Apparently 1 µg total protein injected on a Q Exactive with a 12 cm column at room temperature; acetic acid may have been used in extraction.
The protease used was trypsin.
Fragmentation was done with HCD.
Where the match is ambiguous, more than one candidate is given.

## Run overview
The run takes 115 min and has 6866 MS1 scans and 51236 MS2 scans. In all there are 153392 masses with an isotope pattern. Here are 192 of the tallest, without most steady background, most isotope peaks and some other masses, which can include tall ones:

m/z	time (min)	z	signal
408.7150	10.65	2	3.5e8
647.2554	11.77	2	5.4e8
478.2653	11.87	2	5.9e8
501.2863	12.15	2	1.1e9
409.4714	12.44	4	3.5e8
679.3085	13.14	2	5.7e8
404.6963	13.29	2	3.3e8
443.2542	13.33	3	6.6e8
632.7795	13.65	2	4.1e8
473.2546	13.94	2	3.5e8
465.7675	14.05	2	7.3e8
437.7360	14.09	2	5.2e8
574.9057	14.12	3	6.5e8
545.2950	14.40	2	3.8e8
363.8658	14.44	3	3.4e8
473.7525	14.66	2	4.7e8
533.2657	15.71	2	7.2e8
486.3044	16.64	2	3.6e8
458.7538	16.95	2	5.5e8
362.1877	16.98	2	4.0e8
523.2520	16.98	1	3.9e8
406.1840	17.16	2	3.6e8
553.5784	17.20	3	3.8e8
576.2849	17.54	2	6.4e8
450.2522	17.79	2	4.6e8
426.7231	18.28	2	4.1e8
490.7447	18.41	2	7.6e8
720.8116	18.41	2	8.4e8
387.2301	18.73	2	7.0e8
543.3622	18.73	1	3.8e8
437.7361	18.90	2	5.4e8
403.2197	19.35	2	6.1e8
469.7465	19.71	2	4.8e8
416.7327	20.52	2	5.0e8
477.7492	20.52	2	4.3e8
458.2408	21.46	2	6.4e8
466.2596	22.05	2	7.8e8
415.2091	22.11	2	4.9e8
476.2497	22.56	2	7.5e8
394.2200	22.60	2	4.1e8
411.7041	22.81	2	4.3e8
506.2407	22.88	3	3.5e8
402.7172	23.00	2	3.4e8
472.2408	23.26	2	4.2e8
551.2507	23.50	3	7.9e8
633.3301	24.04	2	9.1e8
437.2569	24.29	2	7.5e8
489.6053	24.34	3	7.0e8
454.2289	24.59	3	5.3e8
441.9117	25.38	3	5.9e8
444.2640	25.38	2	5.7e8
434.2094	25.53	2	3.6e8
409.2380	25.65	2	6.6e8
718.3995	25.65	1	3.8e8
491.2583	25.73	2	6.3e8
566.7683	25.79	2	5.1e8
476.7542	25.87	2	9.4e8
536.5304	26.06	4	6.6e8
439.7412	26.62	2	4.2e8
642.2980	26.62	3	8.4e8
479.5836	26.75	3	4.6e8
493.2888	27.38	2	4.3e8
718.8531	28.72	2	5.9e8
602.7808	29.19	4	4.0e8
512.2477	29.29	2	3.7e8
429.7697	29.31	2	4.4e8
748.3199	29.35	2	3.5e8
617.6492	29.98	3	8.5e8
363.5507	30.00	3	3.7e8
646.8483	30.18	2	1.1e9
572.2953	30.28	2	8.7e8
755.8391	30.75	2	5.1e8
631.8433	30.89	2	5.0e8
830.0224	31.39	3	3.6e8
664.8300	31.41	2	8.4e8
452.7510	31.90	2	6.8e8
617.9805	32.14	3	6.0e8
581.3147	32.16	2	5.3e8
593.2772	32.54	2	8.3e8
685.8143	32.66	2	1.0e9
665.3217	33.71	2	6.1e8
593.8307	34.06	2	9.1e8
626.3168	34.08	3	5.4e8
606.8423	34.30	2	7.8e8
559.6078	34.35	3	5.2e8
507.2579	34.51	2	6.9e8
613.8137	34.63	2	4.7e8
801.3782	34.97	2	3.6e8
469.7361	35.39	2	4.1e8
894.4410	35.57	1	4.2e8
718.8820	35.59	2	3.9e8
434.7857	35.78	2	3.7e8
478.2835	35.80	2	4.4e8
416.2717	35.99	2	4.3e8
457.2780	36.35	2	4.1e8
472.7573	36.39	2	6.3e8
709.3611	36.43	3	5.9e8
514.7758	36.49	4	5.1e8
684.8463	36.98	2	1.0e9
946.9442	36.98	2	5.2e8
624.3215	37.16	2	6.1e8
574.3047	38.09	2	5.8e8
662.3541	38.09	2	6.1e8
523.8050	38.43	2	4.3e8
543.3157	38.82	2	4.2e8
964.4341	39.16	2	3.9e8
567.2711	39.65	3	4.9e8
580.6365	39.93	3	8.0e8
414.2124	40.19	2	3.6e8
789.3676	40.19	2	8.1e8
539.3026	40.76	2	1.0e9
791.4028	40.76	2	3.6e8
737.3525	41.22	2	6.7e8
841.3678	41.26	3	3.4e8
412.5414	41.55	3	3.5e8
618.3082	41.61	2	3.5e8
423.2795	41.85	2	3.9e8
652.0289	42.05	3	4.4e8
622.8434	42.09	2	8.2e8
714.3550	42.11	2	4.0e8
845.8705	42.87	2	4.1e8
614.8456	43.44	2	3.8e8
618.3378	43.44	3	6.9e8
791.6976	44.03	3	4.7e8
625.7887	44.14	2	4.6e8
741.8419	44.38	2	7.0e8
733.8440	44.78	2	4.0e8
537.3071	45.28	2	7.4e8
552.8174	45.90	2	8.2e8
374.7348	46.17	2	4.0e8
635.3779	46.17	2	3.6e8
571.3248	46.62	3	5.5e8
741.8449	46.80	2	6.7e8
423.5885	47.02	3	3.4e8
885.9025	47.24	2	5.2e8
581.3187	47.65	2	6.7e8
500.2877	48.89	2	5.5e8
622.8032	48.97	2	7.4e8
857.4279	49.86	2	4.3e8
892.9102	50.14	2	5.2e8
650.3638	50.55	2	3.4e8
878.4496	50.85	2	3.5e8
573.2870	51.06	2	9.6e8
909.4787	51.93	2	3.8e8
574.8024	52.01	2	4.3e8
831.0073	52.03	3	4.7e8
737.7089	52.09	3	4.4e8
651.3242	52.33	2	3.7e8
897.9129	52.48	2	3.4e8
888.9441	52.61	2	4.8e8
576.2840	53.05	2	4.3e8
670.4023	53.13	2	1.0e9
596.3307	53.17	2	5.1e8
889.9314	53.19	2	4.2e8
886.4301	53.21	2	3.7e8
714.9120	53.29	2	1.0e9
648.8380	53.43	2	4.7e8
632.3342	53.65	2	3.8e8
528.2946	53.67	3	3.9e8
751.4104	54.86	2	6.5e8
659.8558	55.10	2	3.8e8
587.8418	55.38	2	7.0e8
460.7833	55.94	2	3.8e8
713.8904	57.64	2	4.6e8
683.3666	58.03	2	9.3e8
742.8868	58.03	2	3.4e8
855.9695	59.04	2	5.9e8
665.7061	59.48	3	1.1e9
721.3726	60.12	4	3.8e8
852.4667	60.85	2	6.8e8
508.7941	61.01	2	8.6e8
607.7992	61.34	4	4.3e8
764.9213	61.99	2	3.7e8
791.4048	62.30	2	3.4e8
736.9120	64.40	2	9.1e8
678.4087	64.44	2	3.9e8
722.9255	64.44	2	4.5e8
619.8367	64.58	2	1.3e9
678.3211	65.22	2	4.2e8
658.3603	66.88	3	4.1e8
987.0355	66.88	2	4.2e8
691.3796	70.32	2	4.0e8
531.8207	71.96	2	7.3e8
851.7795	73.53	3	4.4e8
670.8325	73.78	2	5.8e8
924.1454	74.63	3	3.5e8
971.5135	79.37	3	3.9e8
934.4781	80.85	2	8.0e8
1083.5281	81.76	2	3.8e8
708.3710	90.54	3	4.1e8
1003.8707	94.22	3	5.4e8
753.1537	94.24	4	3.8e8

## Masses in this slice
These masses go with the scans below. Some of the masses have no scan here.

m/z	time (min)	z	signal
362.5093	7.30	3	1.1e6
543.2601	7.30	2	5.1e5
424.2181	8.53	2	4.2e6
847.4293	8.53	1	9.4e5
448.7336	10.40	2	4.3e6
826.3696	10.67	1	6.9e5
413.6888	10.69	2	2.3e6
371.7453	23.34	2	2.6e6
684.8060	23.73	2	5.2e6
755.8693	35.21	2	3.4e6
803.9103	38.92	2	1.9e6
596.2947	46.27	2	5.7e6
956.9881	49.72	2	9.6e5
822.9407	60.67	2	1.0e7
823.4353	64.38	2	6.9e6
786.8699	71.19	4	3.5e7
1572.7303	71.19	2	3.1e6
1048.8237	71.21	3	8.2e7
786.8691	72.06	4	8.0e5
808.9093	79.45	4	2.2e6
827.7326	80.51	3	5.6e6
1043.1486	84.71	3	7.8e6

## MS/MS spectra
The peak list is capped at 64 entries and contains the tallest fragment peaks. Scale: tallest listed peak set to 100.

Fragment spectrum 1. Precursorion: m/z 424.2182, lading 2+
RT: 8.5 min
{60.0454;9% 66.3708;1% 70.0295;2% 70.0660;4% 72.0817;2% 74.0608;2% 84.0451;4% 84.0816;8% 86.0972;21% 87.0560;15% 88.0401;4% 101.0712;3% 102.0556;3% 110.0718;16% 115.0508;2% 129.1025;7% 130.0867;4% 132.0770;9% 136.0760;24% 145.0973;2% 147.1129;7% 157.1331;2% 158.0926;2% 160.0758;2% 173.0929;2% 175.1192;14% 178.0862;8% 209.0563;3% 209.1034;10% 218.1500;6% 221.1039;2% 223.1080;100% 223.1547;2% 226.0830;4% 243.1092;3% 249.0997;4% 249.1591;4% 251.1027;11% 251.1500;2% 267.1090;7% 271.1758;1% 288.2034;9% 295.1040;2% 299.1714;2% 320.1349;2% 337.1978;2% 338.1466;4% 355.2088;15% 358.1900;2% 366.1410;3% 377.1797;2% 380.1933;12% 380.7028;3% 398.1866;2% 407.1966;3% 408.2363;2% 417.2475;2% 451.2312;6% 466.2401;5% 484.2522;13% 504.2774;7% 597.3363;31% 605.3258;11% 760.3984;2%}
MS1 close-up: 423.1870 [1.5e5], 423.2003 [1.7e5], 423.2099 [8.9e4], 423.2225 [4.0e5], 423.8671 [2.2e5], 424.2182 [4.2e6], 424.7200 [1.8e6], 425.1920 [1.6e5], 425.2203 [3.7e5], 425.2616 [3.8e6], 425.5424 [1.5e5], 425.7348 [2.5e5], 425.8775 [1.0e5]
Assignment: SYIEHAK, probability 99%
Fragment matches: a1 = 60.0454, imm E-H2O = 84.0451, imm K-NH3 = 84.0816, imm L/I = 86.0972, imm E = 102.0556, imm H = 110.0718, y1-H2O = 129.1025, y1-NH3 = 130.0867, imm Y = 136.0760, y1 = 147.1129, int(HA) = 209.1034, y2 = 218.1500, a2 = 223.1080, int(EH-H2O) = 249.0997, b2 = 251.1027, int(EH) = 267.1090, y5^2 = 299.1714, int(EHA-H2O) = 320.1349, y3-H2O = 337.1978, int(EHA) = 338.1466, y3 = 355.2088, int(IEH) = 380.1933, y6^2 = 380.7028, int(IEHA) = 451.2312, y4-H2O = 466.2401, y4 = 484.2522, y5 = 597.3363, y6 = 760.3984

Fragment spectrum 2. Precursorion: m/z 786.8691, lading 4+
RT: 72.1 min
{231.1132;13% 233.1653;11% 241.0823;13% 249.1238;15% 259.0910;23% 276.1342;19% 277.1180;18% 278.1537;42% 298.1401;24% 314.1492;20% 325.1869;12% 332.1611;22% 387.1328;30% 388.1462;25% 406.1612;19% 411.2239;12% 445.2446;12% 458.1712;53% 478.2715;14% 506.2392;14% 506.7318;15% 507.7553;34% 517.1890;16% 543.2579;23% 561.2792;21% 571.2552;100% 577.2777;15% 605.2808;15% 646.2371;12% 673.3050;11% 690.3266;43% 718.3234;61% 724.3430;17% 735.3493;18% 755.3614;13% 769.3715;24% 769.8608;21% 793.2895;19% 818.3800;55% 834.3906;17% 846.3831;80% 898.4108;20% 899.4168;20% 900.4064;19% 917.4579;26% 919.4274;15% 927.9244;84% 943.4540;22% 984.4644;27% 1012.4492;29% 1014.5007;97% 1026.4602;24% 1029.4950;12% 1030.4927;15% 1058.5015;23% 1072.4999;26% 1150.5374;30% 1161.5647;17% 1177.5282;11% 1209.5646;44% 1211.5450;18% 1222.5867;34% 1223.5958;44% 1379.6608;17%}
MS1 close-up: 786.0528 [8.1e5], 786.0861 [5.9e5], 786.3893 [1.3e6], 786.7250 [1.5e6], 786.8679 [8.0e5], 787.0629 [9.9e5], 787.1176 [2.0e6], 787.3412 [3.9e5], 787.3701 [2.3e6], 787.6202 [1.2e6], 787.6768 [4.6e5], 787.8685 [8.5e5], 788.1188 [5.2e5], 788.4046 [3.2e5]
Assignment: C[Carbamidomethyl]PEALFQPSFLGMESAGIHETSYNSIMK, probability 99%
Fragment matches: int(FQ) = 276.1342, y2 = 278.1537, int(PEA) = 298.1401, int(PSF-H2O) = 314.1492, int(PSF) = 332.1611, b3 = 387.1328, int(PEAL) = 411.2239, int(PSFL) = 445.2446, b4 = 458.1712, y4 = 478.2715, a5 = 543.2579, b5 = 571.2552, y10^2 = 605.2808, y12^2 = 690.3266, b6 = 718.3234, y14^2 = 769.3715, b7 = 846.3831, y16^2 = 899.4168, y17^2 = 927.9244, y8 = 943.4540, y18^2 = 984.4644, b9-H2O = 1012.4492, y9 = 1072.4999, b10 = 1177.5282, y10 = 1209.5646, y12 = 1379.6608

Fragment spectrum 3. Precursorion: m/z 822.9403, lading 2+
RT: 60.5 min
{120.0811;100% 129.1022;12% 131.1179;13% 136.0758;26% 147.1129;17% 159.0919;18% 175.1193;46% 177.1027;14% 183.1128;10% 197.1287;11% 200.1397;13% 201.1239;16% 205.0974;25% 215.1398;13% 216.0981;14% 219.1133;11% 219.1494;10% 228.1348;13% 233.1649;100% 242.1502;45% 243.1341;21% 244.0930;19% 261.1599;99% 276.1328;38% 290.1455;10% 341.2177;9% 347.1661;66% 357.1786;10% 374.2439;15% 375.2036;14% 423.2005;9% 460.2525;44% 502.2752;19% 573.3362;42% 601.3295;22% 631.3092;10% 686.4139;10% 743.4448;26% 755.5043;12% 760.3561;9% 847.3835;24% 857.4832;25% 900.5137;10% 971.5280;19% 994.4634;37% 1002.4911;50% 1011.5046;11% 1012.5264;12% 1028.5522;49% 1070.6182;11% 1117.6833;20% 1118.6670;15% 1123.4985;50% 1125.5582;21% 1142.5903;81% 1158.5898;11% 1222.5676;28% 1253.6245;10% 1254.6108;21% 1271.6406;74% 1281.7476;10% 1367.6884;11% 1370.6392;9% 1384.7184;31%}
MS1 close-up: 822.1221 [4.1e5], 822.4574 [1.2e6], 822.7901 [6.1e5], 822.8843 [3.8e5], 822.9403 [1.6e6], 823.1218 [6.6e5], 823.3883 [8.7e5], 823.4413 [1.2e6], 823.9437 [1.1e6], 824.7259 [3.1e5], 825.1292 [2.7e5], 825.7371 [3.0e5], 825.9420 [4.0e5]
Assignment: FLLENGNNGLLLGDR, probability 99%
Fragment matches: imm F = 120.0811, y1 = 175.1193, int(LE-CO) = 215.1398, int(EN-CO) = 216.0981, a2 = 233.1649, int(LE) = 243.1341, int(EN) = 244.0930, b2 = 261.1599, y2 = 290.1455, y3 = 347.1661, int(LEN) = 357.1786, b3 = 374.2439, y4 = 460.2525, y5 = 573.3362, y6 = 686.4139, y7 = 743.4448, y8 = 857.4832, y9 = 971.5280, y10 = 1028.5522, y11-NH3 = 1125.5582, y11 = 1142.5903, y12-H2O = 1253.6245, y12-NH3 = 1254.6108, y12 = 1271.6406, y13-NH3 = 1367.6884, y13 = 1384.7184
Probably co-isolated: GFAFVEFSEEAGAQR (2+, m/z 822.89): b2 = 205.0974, b3 = 276.1328, b4 = 423.2005, y5 = 502.2752, y7 = 760.3561, y9 = 994.4634, y10 = 1123.4985, y11 = 1222.5676

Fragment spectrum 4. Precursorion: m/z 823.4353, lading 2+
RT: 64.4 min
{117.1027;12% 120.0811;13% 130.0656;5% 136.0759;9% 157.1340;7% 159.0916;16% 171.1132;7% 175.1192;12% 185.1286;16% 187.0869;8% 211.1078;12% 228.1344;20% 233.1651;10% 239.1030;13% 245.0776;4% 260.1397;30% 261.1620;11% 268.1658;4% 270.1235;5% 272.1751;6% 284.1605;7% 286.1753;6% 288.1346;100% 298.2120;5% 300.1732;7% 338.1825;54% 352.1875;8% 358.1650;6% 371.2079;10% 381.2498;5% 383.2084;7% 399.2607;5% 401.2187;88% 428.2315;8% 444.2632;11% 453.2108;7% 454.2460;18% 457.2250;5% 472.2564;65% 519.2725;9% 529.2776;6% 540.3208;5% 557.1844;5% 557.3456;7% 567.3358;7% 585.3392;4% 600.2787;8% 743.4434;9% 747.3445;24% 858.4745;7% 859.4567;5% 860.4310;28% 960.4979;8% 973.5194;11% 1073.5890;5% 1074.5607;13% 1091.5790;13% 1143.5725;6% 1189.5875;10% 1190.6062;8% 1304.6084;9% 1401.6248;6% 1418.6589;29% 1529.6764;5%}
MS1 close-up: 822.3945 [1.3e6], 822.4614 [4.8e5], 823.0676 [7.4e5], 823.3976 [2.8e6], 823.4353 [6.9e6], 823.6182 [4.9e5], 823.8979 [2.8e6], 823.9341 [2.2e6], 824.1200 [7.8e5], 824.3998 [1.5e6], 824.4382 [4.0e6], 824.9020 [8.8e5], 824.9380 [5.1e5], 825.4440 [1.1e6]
Compared with scan 3, the neutral mass is about 0.99 Da heavier. The peaks in common include scan 3's b2, y1 and y7. Moved by the same mass: scan 3's y8 to 858.4745, y11 to 1143.5725.
Assignment: FLLENGNN[Deamidated]GLLLGDR, probability 60%
Fragment matches: imm F = 120.0811, y1 = 175.1192, a2 = 233.1651, b2 = 261.1620, y7 = 743.4434, y8 = 858.4745, y11 = 1143.5725

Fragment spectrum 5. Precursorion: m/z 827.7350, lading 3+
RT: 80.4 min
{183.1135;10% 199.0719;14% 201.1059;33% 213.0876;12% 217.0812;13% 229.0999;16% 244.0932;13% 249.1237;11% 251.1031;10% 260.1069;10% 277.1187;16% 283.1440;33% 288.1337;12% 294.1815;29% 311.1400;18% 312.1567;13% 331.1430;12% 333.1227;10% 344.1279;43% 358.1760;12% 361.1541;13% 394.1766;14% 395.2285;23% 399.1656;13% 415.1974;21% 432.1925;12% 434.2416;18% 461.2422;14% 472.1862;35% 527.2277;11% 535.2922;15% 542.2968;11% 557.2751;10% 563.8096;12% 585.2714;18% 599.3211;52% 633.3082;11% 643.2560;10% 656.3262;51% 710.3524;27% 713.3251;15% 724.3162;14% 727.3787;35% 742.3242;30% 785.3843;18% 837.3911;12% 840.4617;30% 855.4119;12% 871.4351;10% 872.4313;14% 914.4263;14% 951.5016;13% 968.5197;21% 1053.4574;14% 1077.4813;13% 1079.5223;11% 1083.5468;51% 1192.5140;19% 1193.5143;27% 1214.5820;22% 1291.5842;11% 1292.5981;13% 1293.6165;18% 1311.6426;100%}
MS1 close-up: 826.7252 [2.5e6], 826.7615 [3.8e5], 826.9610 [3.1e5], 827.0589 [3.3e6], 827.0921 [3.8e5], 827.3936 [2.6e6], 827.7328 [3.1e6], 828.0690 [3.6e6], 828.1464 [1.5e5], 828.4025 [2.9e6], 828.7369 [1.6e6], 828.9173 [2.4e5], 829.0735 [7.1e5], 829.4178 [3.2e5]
Assignment: FYTAC[Carbamidomethyl]VLSEVPMDQLQGFTFK, probability 99%
Fragment matches: int(SE-H2O) = 199.0719, int(PM-CO) = 201.1059, int(SE) = 217.0812, int(PM) = 229.0999, int(DQ) = 244.0932, int(FT) = 249.1237, int(C[Carbamidomethyl]V) = 260.1069, a2 = 283.1440, y2 = 294.1815, b2 = 311.1400, int(AC[Carbamidomethyl]V) = 331.1430, int(TAC[Carbamidomethyl]) = 333.1227, int(PMD) = 344.1279, b3-H2O = 394.1766, y3 = 395.2285, int(TAC[Carbamidomethyl]V) = 432.1925, int(PMDQ) = 472.1862, y4 = 542.2968, int(PMDQL) = 585.2714, y5 = 599.3211, b5 = 643.2560, y11^2 = 656.3262, y6-NH3 = 710.3524, int(PMDQLQ) = 713.3251, b6-H2O = 724.3162, y6 = 727.3787, b6 = 742.3242, b7-H2O = 837.3911, y7 = 840.4617, b7 = 855.4119, y8-NH3 = 951.5016, y8 = 968.5197, y9 = 1083.5468, y10 = 1214.5820, y11-H2O = 1293.6165, y11 = 1311.6426
Probably co-isolated: LAFELSPDWQVDYESYTWTK (3+, m/z 826.73): y3 = 434.2416, b4 = 461.2422, y4 = 535.2922, y6 = 785.3843, y7 = 914.4263, y9 = 1192.5140, y10 = 1291.5842

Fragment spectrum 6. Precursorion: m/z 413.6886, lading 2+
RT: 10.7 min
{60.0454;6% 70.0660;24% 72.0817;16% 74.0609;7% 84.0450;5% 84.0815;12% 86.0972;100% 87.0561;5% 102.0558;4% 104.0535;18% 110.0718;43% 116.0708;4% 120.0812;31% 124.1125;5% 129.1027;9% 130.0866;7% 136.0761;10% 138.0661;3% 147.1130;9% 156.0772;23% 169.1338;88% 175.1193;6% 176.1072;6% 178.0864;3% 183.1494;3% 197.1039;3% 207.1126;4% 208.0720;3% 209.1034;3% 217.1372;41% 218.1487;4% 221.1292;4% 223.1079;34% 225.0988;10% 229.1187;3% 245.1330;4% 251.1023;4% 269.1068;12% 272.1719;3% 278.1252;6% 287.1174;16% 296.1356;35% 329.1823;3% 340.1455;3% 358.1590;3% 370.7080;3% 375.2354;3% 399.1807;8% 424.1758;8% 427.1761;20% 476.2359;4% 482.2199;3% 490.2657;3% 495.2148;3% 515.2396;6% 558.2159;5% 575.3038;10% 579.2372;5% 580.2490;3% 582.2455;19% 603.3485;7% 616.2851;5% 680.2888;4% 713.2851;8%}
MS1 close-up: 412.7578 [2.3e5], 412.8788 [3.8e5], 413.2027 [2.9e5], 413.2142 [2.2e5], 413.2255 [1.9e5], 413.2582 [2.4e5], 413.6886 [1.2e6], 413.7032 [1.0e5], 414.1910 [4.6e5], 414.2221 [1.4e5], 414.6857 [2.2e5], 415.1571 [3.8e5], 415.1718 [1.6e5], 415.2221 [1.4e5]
Assignment: LMSAHMH, probability 95%
Fragment matches: imm S = 60.0454, imm L/I = 86.0972, imm M = 104.0535, imm H = 110.0718, y1-H2O = 138.0661, y1 = 156.0772, a2 = 217.1372, b2 = 245.1330, y2-H2O = 269.1068, int(SAH-H2O) = 278.1252, y2 = 287.1174, int(SAH) = 296.1356, int(AHM) = 340.1455, y3 = 424.1758, int(MSAH) = 427.1761, y4 = 495.2148, y5 = 582.2455, y6 = 713.2851

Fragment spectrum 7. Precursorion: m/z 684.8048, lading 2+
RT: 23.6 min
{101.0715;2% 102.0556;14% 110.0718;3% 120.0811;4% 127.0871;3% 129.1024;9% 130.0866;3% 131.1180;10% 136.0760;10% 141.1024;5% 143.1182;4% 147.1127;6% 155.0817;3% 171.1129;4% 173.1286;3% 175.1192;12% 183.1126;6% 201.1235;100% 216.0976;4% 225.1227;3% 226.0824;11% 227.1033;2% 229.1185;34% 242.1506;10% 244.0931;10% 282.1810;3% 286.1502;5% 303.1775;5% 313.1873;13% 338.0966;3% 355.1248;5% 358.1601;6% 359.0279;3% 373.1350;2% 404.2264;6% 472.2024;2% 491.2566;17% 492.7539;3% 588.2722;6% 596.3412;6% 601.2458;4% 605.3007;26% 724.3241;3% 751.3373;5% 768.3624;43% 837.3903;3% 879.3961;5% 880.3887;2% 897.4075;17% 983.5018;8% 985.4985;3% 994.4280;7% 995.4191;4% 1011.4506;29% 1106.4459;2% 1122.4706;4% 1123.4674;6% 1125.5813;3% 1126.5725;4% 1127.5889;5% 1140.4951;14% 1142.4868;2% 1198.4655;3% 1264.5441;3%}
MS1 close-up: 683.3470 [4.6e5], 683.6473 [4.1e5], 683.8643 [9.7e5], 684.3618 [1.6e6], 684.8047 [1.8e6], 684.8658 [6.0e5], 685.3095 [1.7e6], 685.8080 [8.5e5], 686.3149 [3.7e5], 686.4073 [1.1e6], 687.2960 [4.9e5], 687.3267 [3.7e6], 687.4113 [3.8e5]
Assignment: DLENEYNSTQR, probability 99%
Fragment matches: imm Q = 101.0715, imm E = 102.0556, imm Y = 136.0760, y1 = 175.1192, a2 = 201.1235, int(EN-CO) = 216.0976, int(EN-H2O) = 226.0824, b2 = 229.1185, int(EN) = 244.0931, y2-NH3 = 286.1502, y2 = 303.1775, int(ENE-H2O) = 355.1248, b3 = 358.1601, int(ENE) = 373.1350, y3 = 404.2264, b4 = 472.2024, y4 = 491.2566, y5-NH3 = 588.2722, b5 = 601.2458, y5 = 605.3007, y6-NH3 = 751.3373, y6 = 768.3624, y7-H2O = 879.3961, y7-NH3 = 880.3887, y7 = 897.4075, y8-NH3 = 994.4280, y8 = 1011.4506, y9-H2O = 1122.4706, y9-NH3 = 1123.4674, y9 = 1140.4951

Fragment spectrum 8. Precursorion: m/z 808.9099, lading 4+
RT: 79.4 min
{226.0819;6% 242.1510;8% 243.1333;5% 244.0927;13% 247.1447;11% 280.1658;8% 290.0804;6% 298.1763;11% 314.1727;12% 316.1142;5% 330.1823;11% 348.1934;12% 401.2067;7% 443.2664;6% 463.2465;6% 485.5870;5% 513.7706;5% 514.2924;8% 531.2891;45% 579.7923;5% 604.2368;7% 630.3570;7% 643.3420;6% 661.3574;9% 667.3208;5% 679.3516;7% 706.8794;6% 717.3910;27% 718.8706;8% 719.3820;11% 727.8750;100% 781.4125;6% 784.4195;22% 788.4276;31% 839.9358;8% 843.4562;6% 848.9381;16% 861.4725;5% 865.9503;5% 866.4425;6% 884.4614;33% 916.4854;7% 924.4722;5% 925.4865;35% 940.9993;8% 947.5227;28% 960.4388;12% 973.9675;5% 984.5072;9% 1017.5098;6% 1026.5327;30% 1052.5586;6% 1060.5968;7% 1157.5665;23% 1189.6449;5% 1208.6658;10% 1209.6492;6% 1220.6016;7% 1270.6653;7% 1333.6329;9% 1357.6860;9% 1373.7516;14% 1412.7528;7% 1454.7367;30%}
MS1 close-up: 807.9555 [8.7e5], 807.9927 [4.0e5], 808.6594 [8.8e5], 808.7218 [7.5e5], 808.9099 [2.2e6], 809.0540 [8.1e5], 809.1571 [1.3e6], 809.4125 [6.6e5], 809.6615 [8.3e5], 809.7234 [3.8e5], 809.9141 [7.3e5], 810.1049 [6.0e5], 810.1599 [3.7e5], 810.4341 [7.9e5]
Assignment: VFTLAESLGGC[Carbamidomethyl]ESLAELPSIMTHASVPSATR at M+1, probability 99%
Fragment matches: int(EL) = 243.1333, b2 = 247.1447, int(LPS-H2O) = 280.1658, int(C[Carbamidomethyl]E) = 290.0804, int(LPS) = 298.1763, int(LAE) = 314.1727, b3-H2O = 330.1823, b3 = 348.1934, int(LAES) = 401.2067, b4-H2O = 443.2664, y9^2 = 463.2465, y14^3 = 485.5870, y10^2 = 513.7706, y5 = 531.2891, y6 = 630.3570, b6-H2O = 643.3420, b6 = 661.3574, int(PSIMTH) = 667.3208, y13^2 = 679.3516, y7 = 717.3910, y14-H2O^2 = 718.8706, y14^2 = 727.8750, y15^2 = 784.4195, y8 = 788.4276, y16-H2O^2 = 839.9358, b8-H2O = 843.4562, y16^2 = 848.9381, b8 = 861.4725, y17^2 = 884.4614, y9 = 925.4865, y18^2 = 940.9993, y19^2 = 984.5072, y10 = 1026.5327, y11 = 1157.5665, y12 = 1270.6653, y13 = 1357.6860, y14 = 1454.7367

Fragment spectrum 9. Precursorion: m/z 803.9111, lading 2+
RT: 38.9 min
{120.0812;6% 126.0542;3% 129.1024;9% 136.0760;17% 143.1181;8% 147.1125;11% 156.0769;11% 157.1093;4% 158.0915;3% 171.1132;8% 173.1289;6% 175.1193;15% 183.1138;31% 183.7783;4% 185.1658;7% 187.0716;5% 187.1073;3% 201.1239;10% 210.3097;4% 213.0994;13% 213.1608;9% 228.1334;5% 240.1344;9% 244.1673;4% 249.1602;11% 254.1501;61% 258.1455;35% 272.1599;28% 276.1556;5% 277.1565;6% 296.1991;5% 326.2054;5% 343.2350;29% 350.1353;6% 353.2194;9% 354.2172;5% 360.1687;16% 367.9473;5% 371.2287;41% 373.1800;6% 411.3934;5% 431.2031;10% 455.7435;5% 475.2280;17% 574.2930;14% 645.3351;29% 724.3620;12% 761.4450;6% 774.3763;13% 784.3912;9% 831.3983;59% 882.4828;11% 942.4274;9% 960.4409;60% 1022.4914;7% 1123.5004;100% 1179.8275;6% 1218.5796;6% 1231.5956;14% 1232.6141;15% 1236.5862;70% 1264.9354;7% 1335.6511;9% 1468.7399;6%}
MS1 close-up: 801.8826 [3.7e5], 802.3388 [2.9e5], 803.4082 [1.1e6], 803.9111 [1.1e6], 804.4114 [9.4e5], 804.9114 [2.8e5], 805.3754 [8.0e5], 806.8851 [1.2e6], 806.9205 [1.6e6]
Assignment: ISAVLYEGEAVNGER, probability 99%
Fragment matches: imm Y = 136.0760, int(AV-CO) = 143.1181, y1-H2O = 157.1093, y1-NH3 = 158.0915, int(AV) = 171.1132, a2 = 173.1289, y1 = 175.1193, b2-H2O = 183.1138, int(VL-CO) = 185.1658, int(EG) = 187.0716, b2 = 201.1239, int(VL) = 213.1608, int(SAV-H2O) = 240.1344, a3 = 244.1673, int(LY-CO) = 249.1602, b3-H2O = 254.1501, int(SAV) = 258.1455, b3 = 272.1599, int(LY) = 277.1565, a4 = 343.2350, int(YEG) = 350.1353, b4-H2O = 353.2194, b4 = 371.2287, y4 = 475.2280, y5 = 574.2930, y6 = 645.3351, y7 = 774.3763, y8 = 831.3983, y9-H2O = 942.4274, y9 = 960.4409, y10 = 1123.5004, y11-H2O = 1218.5796, y11 = 1236.5862, y12 = 1335.6511

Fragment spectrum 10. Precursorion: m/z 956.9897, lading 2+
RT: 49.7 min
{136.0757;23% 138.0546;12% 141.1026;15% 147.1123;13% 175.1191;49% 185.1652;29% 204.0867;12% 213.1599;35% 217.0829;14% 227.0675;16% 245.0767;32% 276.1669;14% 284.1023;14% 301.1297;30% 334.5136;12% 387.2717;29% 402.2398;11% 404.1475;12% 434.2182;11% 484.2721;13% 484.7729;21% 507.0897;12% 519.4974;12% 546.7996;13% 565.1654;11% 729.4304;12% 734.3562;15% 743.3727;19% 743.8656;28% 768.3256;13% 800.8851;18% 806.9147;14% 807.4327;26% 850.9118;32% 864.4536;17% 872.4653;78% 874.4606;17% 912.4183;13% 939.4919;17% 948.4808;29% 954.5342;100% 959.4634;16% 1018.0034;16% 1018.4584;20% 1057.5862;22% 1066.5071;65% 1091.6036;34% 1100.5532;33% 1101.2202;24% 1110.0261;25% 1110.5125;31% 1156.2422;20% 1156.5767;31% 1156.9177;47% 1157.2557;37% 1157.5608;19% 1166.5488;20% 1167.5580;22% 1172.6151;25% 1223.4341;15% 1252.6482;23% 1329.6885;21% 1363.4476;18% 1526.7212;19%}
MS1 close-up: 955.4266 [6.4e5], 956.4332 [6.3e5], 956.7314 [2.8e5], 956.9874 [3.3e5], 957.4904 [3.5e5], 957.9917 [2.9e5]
Assignment: WNLGNGVDGKPVELVC[Carbamidomethyl]R, probability 90%
Fragment matches: y1 = 175.1191, b2-NH3 = 284.1023, b2 = 301.1297, y3 = 434.2182, y7 = 872.4653, precursor-NH3^2 = 948.4808, y9 = 1057.5862, y10 = 1172.6151

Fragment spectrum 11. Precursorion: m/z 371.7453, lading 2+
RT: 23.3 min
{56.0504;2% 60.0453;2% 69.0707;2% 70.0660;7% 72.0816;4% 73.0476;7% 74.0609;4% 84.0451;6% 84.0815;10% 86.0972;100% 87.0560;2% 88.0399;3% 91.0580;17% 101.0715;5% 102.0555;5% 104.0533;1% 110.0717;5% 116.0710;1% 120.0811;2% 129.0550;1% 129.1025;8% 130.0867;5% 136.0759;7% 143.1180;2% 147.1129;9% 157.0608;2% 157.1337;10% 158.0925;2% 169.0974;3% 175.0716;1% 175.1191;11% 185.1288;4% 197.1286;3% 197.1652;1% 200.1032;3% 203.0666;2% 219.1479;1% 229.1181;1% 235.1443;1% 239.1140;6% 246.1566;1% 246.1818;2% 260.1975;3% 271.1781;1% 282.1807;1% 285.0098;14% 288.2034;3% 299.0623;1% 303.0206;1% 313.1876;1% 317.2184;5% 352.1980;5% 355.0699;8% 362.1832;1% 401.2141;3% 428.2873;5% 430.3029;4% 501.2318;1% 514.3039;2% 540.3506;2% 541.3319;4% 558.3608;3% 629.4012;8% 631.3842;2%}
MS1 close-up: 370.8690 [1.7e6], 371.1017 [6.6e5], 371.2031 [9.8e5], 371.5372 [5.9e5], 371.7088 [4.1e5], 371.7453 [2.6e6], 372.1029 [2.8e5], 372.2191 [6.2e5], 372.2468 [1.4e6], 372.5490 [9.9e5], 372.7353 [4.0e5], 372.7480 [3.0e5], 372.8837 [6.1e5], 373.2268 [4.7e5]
Assignment: LAQIGLK, probability 99%
Fragment matches: imm Q-NH3 = 84.0451, imm K-NH3 = 84.0815, imm L/I = 86.0972, imm Q = 101.0715, y1-H2O = 129.1025, y1-NH3 = 130.0867, y1 = 147.1129, a2 = 157.1337, b2 = 185.1288, int(AQ) = 200.1032, y2 = 260.1975, b3 = 313.1876, y3 = 317.2184, y4 = 430.3029, y5-NH3 = 541.3319, y5 = 558.3608, y6 = 629.4012

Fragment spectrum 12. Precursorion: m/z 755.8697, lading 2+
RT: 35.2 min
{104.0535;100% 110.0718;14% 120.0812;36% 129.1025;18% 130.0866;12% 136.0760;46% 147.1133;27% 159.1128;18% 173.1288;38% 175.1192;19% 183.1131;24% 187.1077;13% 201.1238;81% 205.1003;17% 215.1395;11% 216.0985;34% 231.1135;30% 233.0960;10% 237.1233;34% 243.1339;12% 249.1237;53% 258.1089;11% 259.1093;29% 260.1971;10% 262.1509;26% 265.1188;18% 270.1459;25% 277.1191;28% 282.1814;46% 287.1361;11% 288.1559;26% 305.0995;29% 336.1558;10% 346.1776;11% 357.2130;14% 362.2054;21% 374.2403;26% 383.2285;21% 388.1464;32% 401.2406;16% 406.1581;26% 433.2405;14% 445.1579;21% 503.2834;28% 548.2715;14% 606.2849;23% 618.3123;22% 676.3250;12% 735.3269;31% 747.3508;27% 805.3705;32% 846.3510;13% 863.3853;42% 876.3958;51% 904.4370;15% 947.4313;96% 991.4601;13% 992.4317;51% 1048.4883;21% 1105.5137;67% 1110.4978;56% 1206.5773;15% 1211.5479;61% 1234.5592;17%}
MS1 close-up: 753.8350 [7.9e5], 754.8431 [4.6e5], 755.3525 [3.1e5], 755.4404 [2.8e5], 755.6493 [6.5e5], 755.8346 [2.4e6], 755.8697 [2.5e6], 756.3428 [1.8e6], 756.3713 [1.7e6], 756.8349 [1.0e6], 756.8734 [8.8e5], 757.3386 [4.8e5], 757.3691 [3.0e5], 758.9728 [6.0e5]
Assignment: LSVTYAEEDENLK, probability 99%
Fragment matches: y1-H2O = 129.1025, y1-NH3 = 130.0866, imm Y = 136.0760, y1 = 147.1133, a2 = 173.1288, b2-H2O = 183.1131, b2 = 201.1238, y2 = 260.1971, int(SVT-H2O) = 270.1459, b3-H2O = 282.1814, int(SVT) = 288.1559, int(TYA) = 336.1558, y3-NH3 = 357.2130, y3 = 374.2403, b4-H2O = 383.2285, b4 = 401.2406, int(AEED) = 445.1579, y4 = 503.2834, y5 = 618.3123, y6 = 747.3508, y7 = 876.3958, y8 = 947.4313, y9 = 1110.4978, y10 = 1211.5479
Probably co-isolated: EFELEQENTESR (2+, m/z 755.83): y1 = 175.1192, y2 = 262.1509, b2 = 277.1191, y5 = 606.2849, y6 = 735.3269, y7 = 863.3853, y8 = 992.4317, y9 = 1105.5137, y10 = 1234.5592

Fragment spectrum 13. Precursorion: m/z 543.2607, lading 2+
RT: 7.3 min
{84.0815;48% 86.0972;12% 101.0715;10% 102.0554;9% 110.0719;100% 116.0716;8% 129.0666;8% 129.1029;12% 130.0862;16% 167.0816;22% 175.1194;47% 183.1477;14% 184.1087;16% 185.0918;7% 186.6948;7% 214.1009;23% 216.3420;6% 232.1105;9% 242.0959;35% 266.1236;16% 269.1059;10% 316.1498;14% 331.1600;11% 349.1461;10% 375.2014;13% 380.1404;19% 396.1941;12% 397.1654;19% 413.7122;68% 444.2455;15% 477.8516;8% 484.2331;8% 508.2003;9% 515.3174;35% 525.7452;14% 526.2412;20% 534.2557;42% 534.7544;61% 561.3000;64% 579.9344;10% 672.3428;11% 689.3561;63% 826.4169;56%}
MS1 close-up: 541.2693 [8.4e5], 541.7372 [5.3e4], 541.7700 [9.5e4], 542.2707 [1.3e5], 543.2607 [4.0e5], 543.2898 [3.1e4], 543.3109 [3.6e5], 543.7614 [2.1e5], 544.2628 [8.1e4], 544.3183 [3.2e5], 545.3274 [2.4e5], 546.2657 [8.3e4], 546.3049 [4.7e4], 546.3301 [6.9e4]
Assignment: QMHQSVAER, probability 99%
Fragment matches: a1 = 101.0715, imm E = 102.0554, imm H = 110.0719, y1 = 175.1194, a2 = 232.1105, b2-H2O = 242.0959, int(HQ) = 266.1236, int(MH) = 269.1059, y3 = 375.2014, b3-NH3 = 380.1404, b3 = 397.1654, y7^2 = 413.7122, b4-NH3 = 508.2003, precursor-H2O^2 = 534.2557, y5 = 561.3000, y6 = 689.3561, y7 = 826.4169

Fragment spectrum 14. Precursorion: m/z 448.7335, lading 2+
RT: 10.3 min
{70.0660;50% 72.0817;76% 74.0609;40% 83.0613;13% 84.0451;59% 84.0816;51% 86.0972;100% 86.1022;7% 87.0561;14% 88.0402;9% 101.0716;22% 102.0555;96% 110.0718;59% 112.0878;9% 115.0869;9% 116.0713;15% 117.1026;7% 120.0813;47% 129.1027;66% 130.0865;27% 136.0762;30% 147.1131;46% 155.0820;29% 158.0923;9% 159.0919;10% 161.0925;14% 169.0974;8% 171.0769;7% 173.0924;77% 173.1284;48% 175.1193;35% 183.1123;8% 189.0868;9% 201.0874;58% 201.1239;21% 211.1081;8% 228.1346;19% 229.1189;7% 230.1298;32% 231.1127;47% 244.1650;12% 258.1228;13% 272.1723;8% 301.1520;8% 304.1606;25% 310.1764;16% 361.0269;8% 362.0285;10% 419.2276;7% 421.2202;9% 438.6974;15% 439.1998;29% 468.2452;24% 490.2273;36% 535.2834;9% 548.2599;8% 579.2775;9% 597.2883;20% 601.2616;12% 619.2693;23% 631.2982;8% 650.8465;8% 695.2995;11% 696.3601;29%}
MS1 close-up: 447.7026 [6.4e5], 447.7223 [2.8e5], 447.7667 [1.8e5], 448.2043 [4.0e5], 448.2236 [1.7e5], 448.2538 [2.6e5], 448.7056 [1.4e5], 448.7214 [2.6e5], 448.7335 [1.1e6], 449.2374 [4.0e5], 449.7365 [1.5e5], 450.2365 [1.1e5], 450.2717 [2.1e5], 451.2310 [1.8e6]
Assignment: not identified

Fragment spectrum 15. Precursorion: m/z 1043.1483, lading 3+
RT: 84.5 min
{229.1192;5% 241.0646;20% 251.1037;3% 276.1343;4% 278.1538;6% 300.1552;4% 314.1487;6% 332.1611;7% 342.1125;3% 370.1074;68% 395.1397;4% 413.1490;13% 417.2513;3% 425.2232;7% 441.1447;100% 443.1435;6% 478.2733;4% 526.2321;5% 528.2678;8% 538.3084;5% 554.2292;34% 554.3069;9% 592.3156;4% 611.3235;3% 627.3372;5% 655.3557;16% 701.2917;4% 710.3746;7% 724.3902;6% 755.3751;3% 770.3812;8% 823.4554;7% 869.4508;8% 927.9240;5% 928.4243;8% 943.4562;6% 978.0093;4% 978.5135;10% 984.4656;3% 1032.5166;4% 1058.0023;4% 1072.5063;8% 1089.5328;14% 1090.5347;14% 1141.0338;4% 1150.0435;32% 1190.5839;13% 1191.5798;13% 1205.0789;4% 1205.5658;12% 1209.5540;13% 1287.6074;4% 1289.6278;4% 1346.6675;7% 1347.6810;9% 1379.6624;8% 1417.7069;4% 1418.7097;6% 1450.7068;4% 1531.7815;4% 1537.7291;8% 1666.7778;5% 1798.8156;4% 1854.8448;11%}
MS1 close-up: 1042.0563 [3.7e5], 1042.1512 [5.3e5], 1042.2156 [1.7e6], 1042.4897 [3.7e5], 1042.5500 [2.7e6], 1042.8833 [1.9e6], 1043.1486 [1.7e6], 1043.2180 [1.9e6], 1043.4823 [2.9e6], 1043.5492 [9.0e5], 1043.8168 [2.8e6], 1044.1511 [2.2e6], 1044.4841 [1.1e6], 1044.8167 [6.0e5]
Compared with scan 2, this peptide measures about 17.02 Da lighter. Recurring here: that scan's y2, y4, y8, y9, y10, y12, y17^2 and y18^2. Moved by the same mass: scan 2's b3 to 370.1074, b4 to 441.1447, b5 to 554.2292, b6 to 701.2917.
Assignment: C[Pyro-carbamidomethyl]PEALFQPSFLGMESAGIHETSYNSIMK, probability 75%
Fragment matches: b2 = 241.0646, int(SY) = 251.1037, int(FQ) = 276.1343, y2 = 278.1538, int(PSF-H2O) = 314.1487, int(PSF) = 332.1611, a3 = 342.1125, b3 = 370.1074, a4 = 413.1490, b4 = 441.1447, y4 = 478.2733, a5 = 526.2321, b5 = 554.2292, y5 = 592.3156, b6 = 701.2917, y6 = 755.3751, y17^2 = 927.9240, y17^2 isotope = 928.4243, y8 = 943.4562, y18^2 = 984.4656, y19^2 = 1058.0023, y9 = 1072.5063, y21-H2O^2 = 1141.0338, y21^2 = 1150.0435, y22-H2O^2 = 1205.0789, y22-NH3^2 = 1205.5658, y10 = 1209.5540, y23^2 = 1287.6074, y12 = 1379.6624, y13 = 1450.7068, y14 = 1537.7291, y15 = 1666.7778, y17 = 1854.8448

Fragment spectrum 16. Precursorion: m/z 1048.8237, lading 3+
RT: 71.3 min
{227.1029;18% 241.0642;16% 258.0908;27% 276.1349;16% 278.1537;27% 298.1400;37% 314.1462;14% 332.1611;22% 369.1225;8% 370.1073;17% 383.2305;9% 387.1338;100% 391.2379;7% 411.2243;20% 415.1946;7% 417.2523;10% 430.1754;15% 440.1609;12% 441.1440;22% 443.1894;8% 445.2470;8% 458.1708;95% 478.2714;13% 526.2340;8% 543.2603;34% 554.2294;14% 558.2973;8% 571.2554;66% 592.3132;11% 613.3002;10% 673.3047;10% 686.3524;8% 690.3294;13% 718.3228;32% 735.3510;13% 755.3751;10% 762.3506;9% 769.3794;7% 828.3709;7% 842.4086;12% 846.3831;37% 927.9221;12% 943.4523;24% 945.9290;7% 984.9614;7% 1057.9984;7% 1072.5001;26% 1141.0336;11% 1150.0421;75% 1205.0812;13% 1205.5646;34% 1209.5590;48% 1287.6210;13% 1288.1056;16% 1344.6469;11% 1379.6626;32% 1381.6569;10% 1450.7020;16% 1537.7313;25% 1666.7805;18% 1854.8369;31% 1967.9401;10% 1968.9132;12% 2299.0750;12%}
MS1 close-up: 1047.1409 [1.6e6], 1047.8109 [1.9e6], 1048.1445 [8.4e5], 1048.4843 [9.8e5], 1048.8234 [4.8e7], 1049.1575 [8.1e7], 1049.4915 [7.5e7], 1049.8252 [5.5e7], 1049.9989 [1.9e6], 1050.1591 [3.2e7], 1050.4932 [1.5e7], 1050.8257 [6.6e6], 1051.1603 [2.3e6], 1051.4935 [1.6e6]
Same neutral mass as scan 2, in a different charge state. The peaks in common include that scan's b7, y2, y4, y9, y10, y12, y12^2 and y17^2.
Assignment: C[Carbamidomethyl]PEALFQPSFLGMESAGIHETSYNSIMK, probability 99%
Fragment matches: int(PE) = 227.1029, b2 = 258.0908, int(FQ) = 276.1349, y2 = 278.1537, int(PEA) = 298.1400, int(PSF) = 332.1611, b3-H2O = 369.1225, b3 = 387.1338, y3 = 391.2379, int(PEAL) = 411.2243, a4 = 430.1754, b4-H2O = 440.1609, int(PSFL) = 445.2470, b4 = 458.1708, y4 = 478.2714, a5 = 543.2603, int(PEALF) = 558.2973, b5 = 571.2554, y5 = 592.3132, int(PEALFQ) = 686.3524, y12^2 = 690.3294, b6 = 718.3228, y6 = 755.3751, b7-H2O = 828.3709, y7 = 842.4086, b7 = 846.3831, y17^2 = 927.9221, y19^2 = 1057.9984, y9 = 1072.5001, y21-H2O^2 = 1141.0336, y21^2 = 1150.0421, y22-NH3^2 = 1205.5646, y10 = 1209.5590, y12 = 1379.6626, y13 = 1450.7020, y14 = 1537.7313, y15 = 1666.7805, y17 = 1854.8369, y18 = 1967.9401, y21 = 2299.0750

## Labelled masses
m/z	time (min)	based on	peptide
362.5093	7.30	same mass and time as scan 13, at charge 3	QMHQSVAER
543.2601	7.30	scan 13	QMHQSVAER
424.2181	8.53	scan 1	SYIEHAK
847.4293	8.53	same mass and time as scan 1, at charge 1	SYIEHAK
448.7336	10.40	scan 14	no label
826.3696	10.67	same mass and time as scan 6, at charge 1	LMSAHMH
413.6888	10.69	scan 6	LMSAHMH
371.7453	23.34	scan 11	LAQIGLK
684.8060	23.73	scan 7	DLENEYNSTQR
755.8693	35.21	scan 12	LSVTYAEEDENLK
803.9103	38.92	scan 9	ISAVLYEGEAVNGER
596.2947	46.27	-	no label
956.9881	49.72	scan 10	WNLGNGVDGKPVELVC[Carbamidomethyl]R
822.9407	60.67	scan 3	FLLENGNNGLLLGDR
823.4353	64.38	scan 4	FLLENGNN[Deamidated]GLLLGDR (uncertain)
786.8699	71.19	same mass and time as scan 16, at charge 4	C[Carbamidomethyl]PEALFQPSFLGMESAGIHETSYNSIMK
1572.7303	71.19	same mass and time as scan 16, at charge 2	C[Carbamidomethyl]PEALFQPSFLGMESAGIHETSYNSIMK
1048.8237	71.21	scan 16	C[Carbamidomethyl]PEALFQPSFLGMESAGIHETSYNSIMK
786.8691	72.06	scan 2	C[Carbamidomethyl]PEALFQPSFLGMESAGIHETSYNSIMK
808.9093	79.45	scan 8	VFTLAESLGGC[Carbamidomethyl]ESLAELPSIMTHASVPSATR at M+1
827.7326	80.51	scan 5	FYTAC[Carbamidomethyl]VLSEVPMDQLQGFTFK
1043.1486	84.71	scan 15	C[Pyro-carbamidomethyl]PEALFQPSFLGMESAGIHETSYNSIMK (uncertain)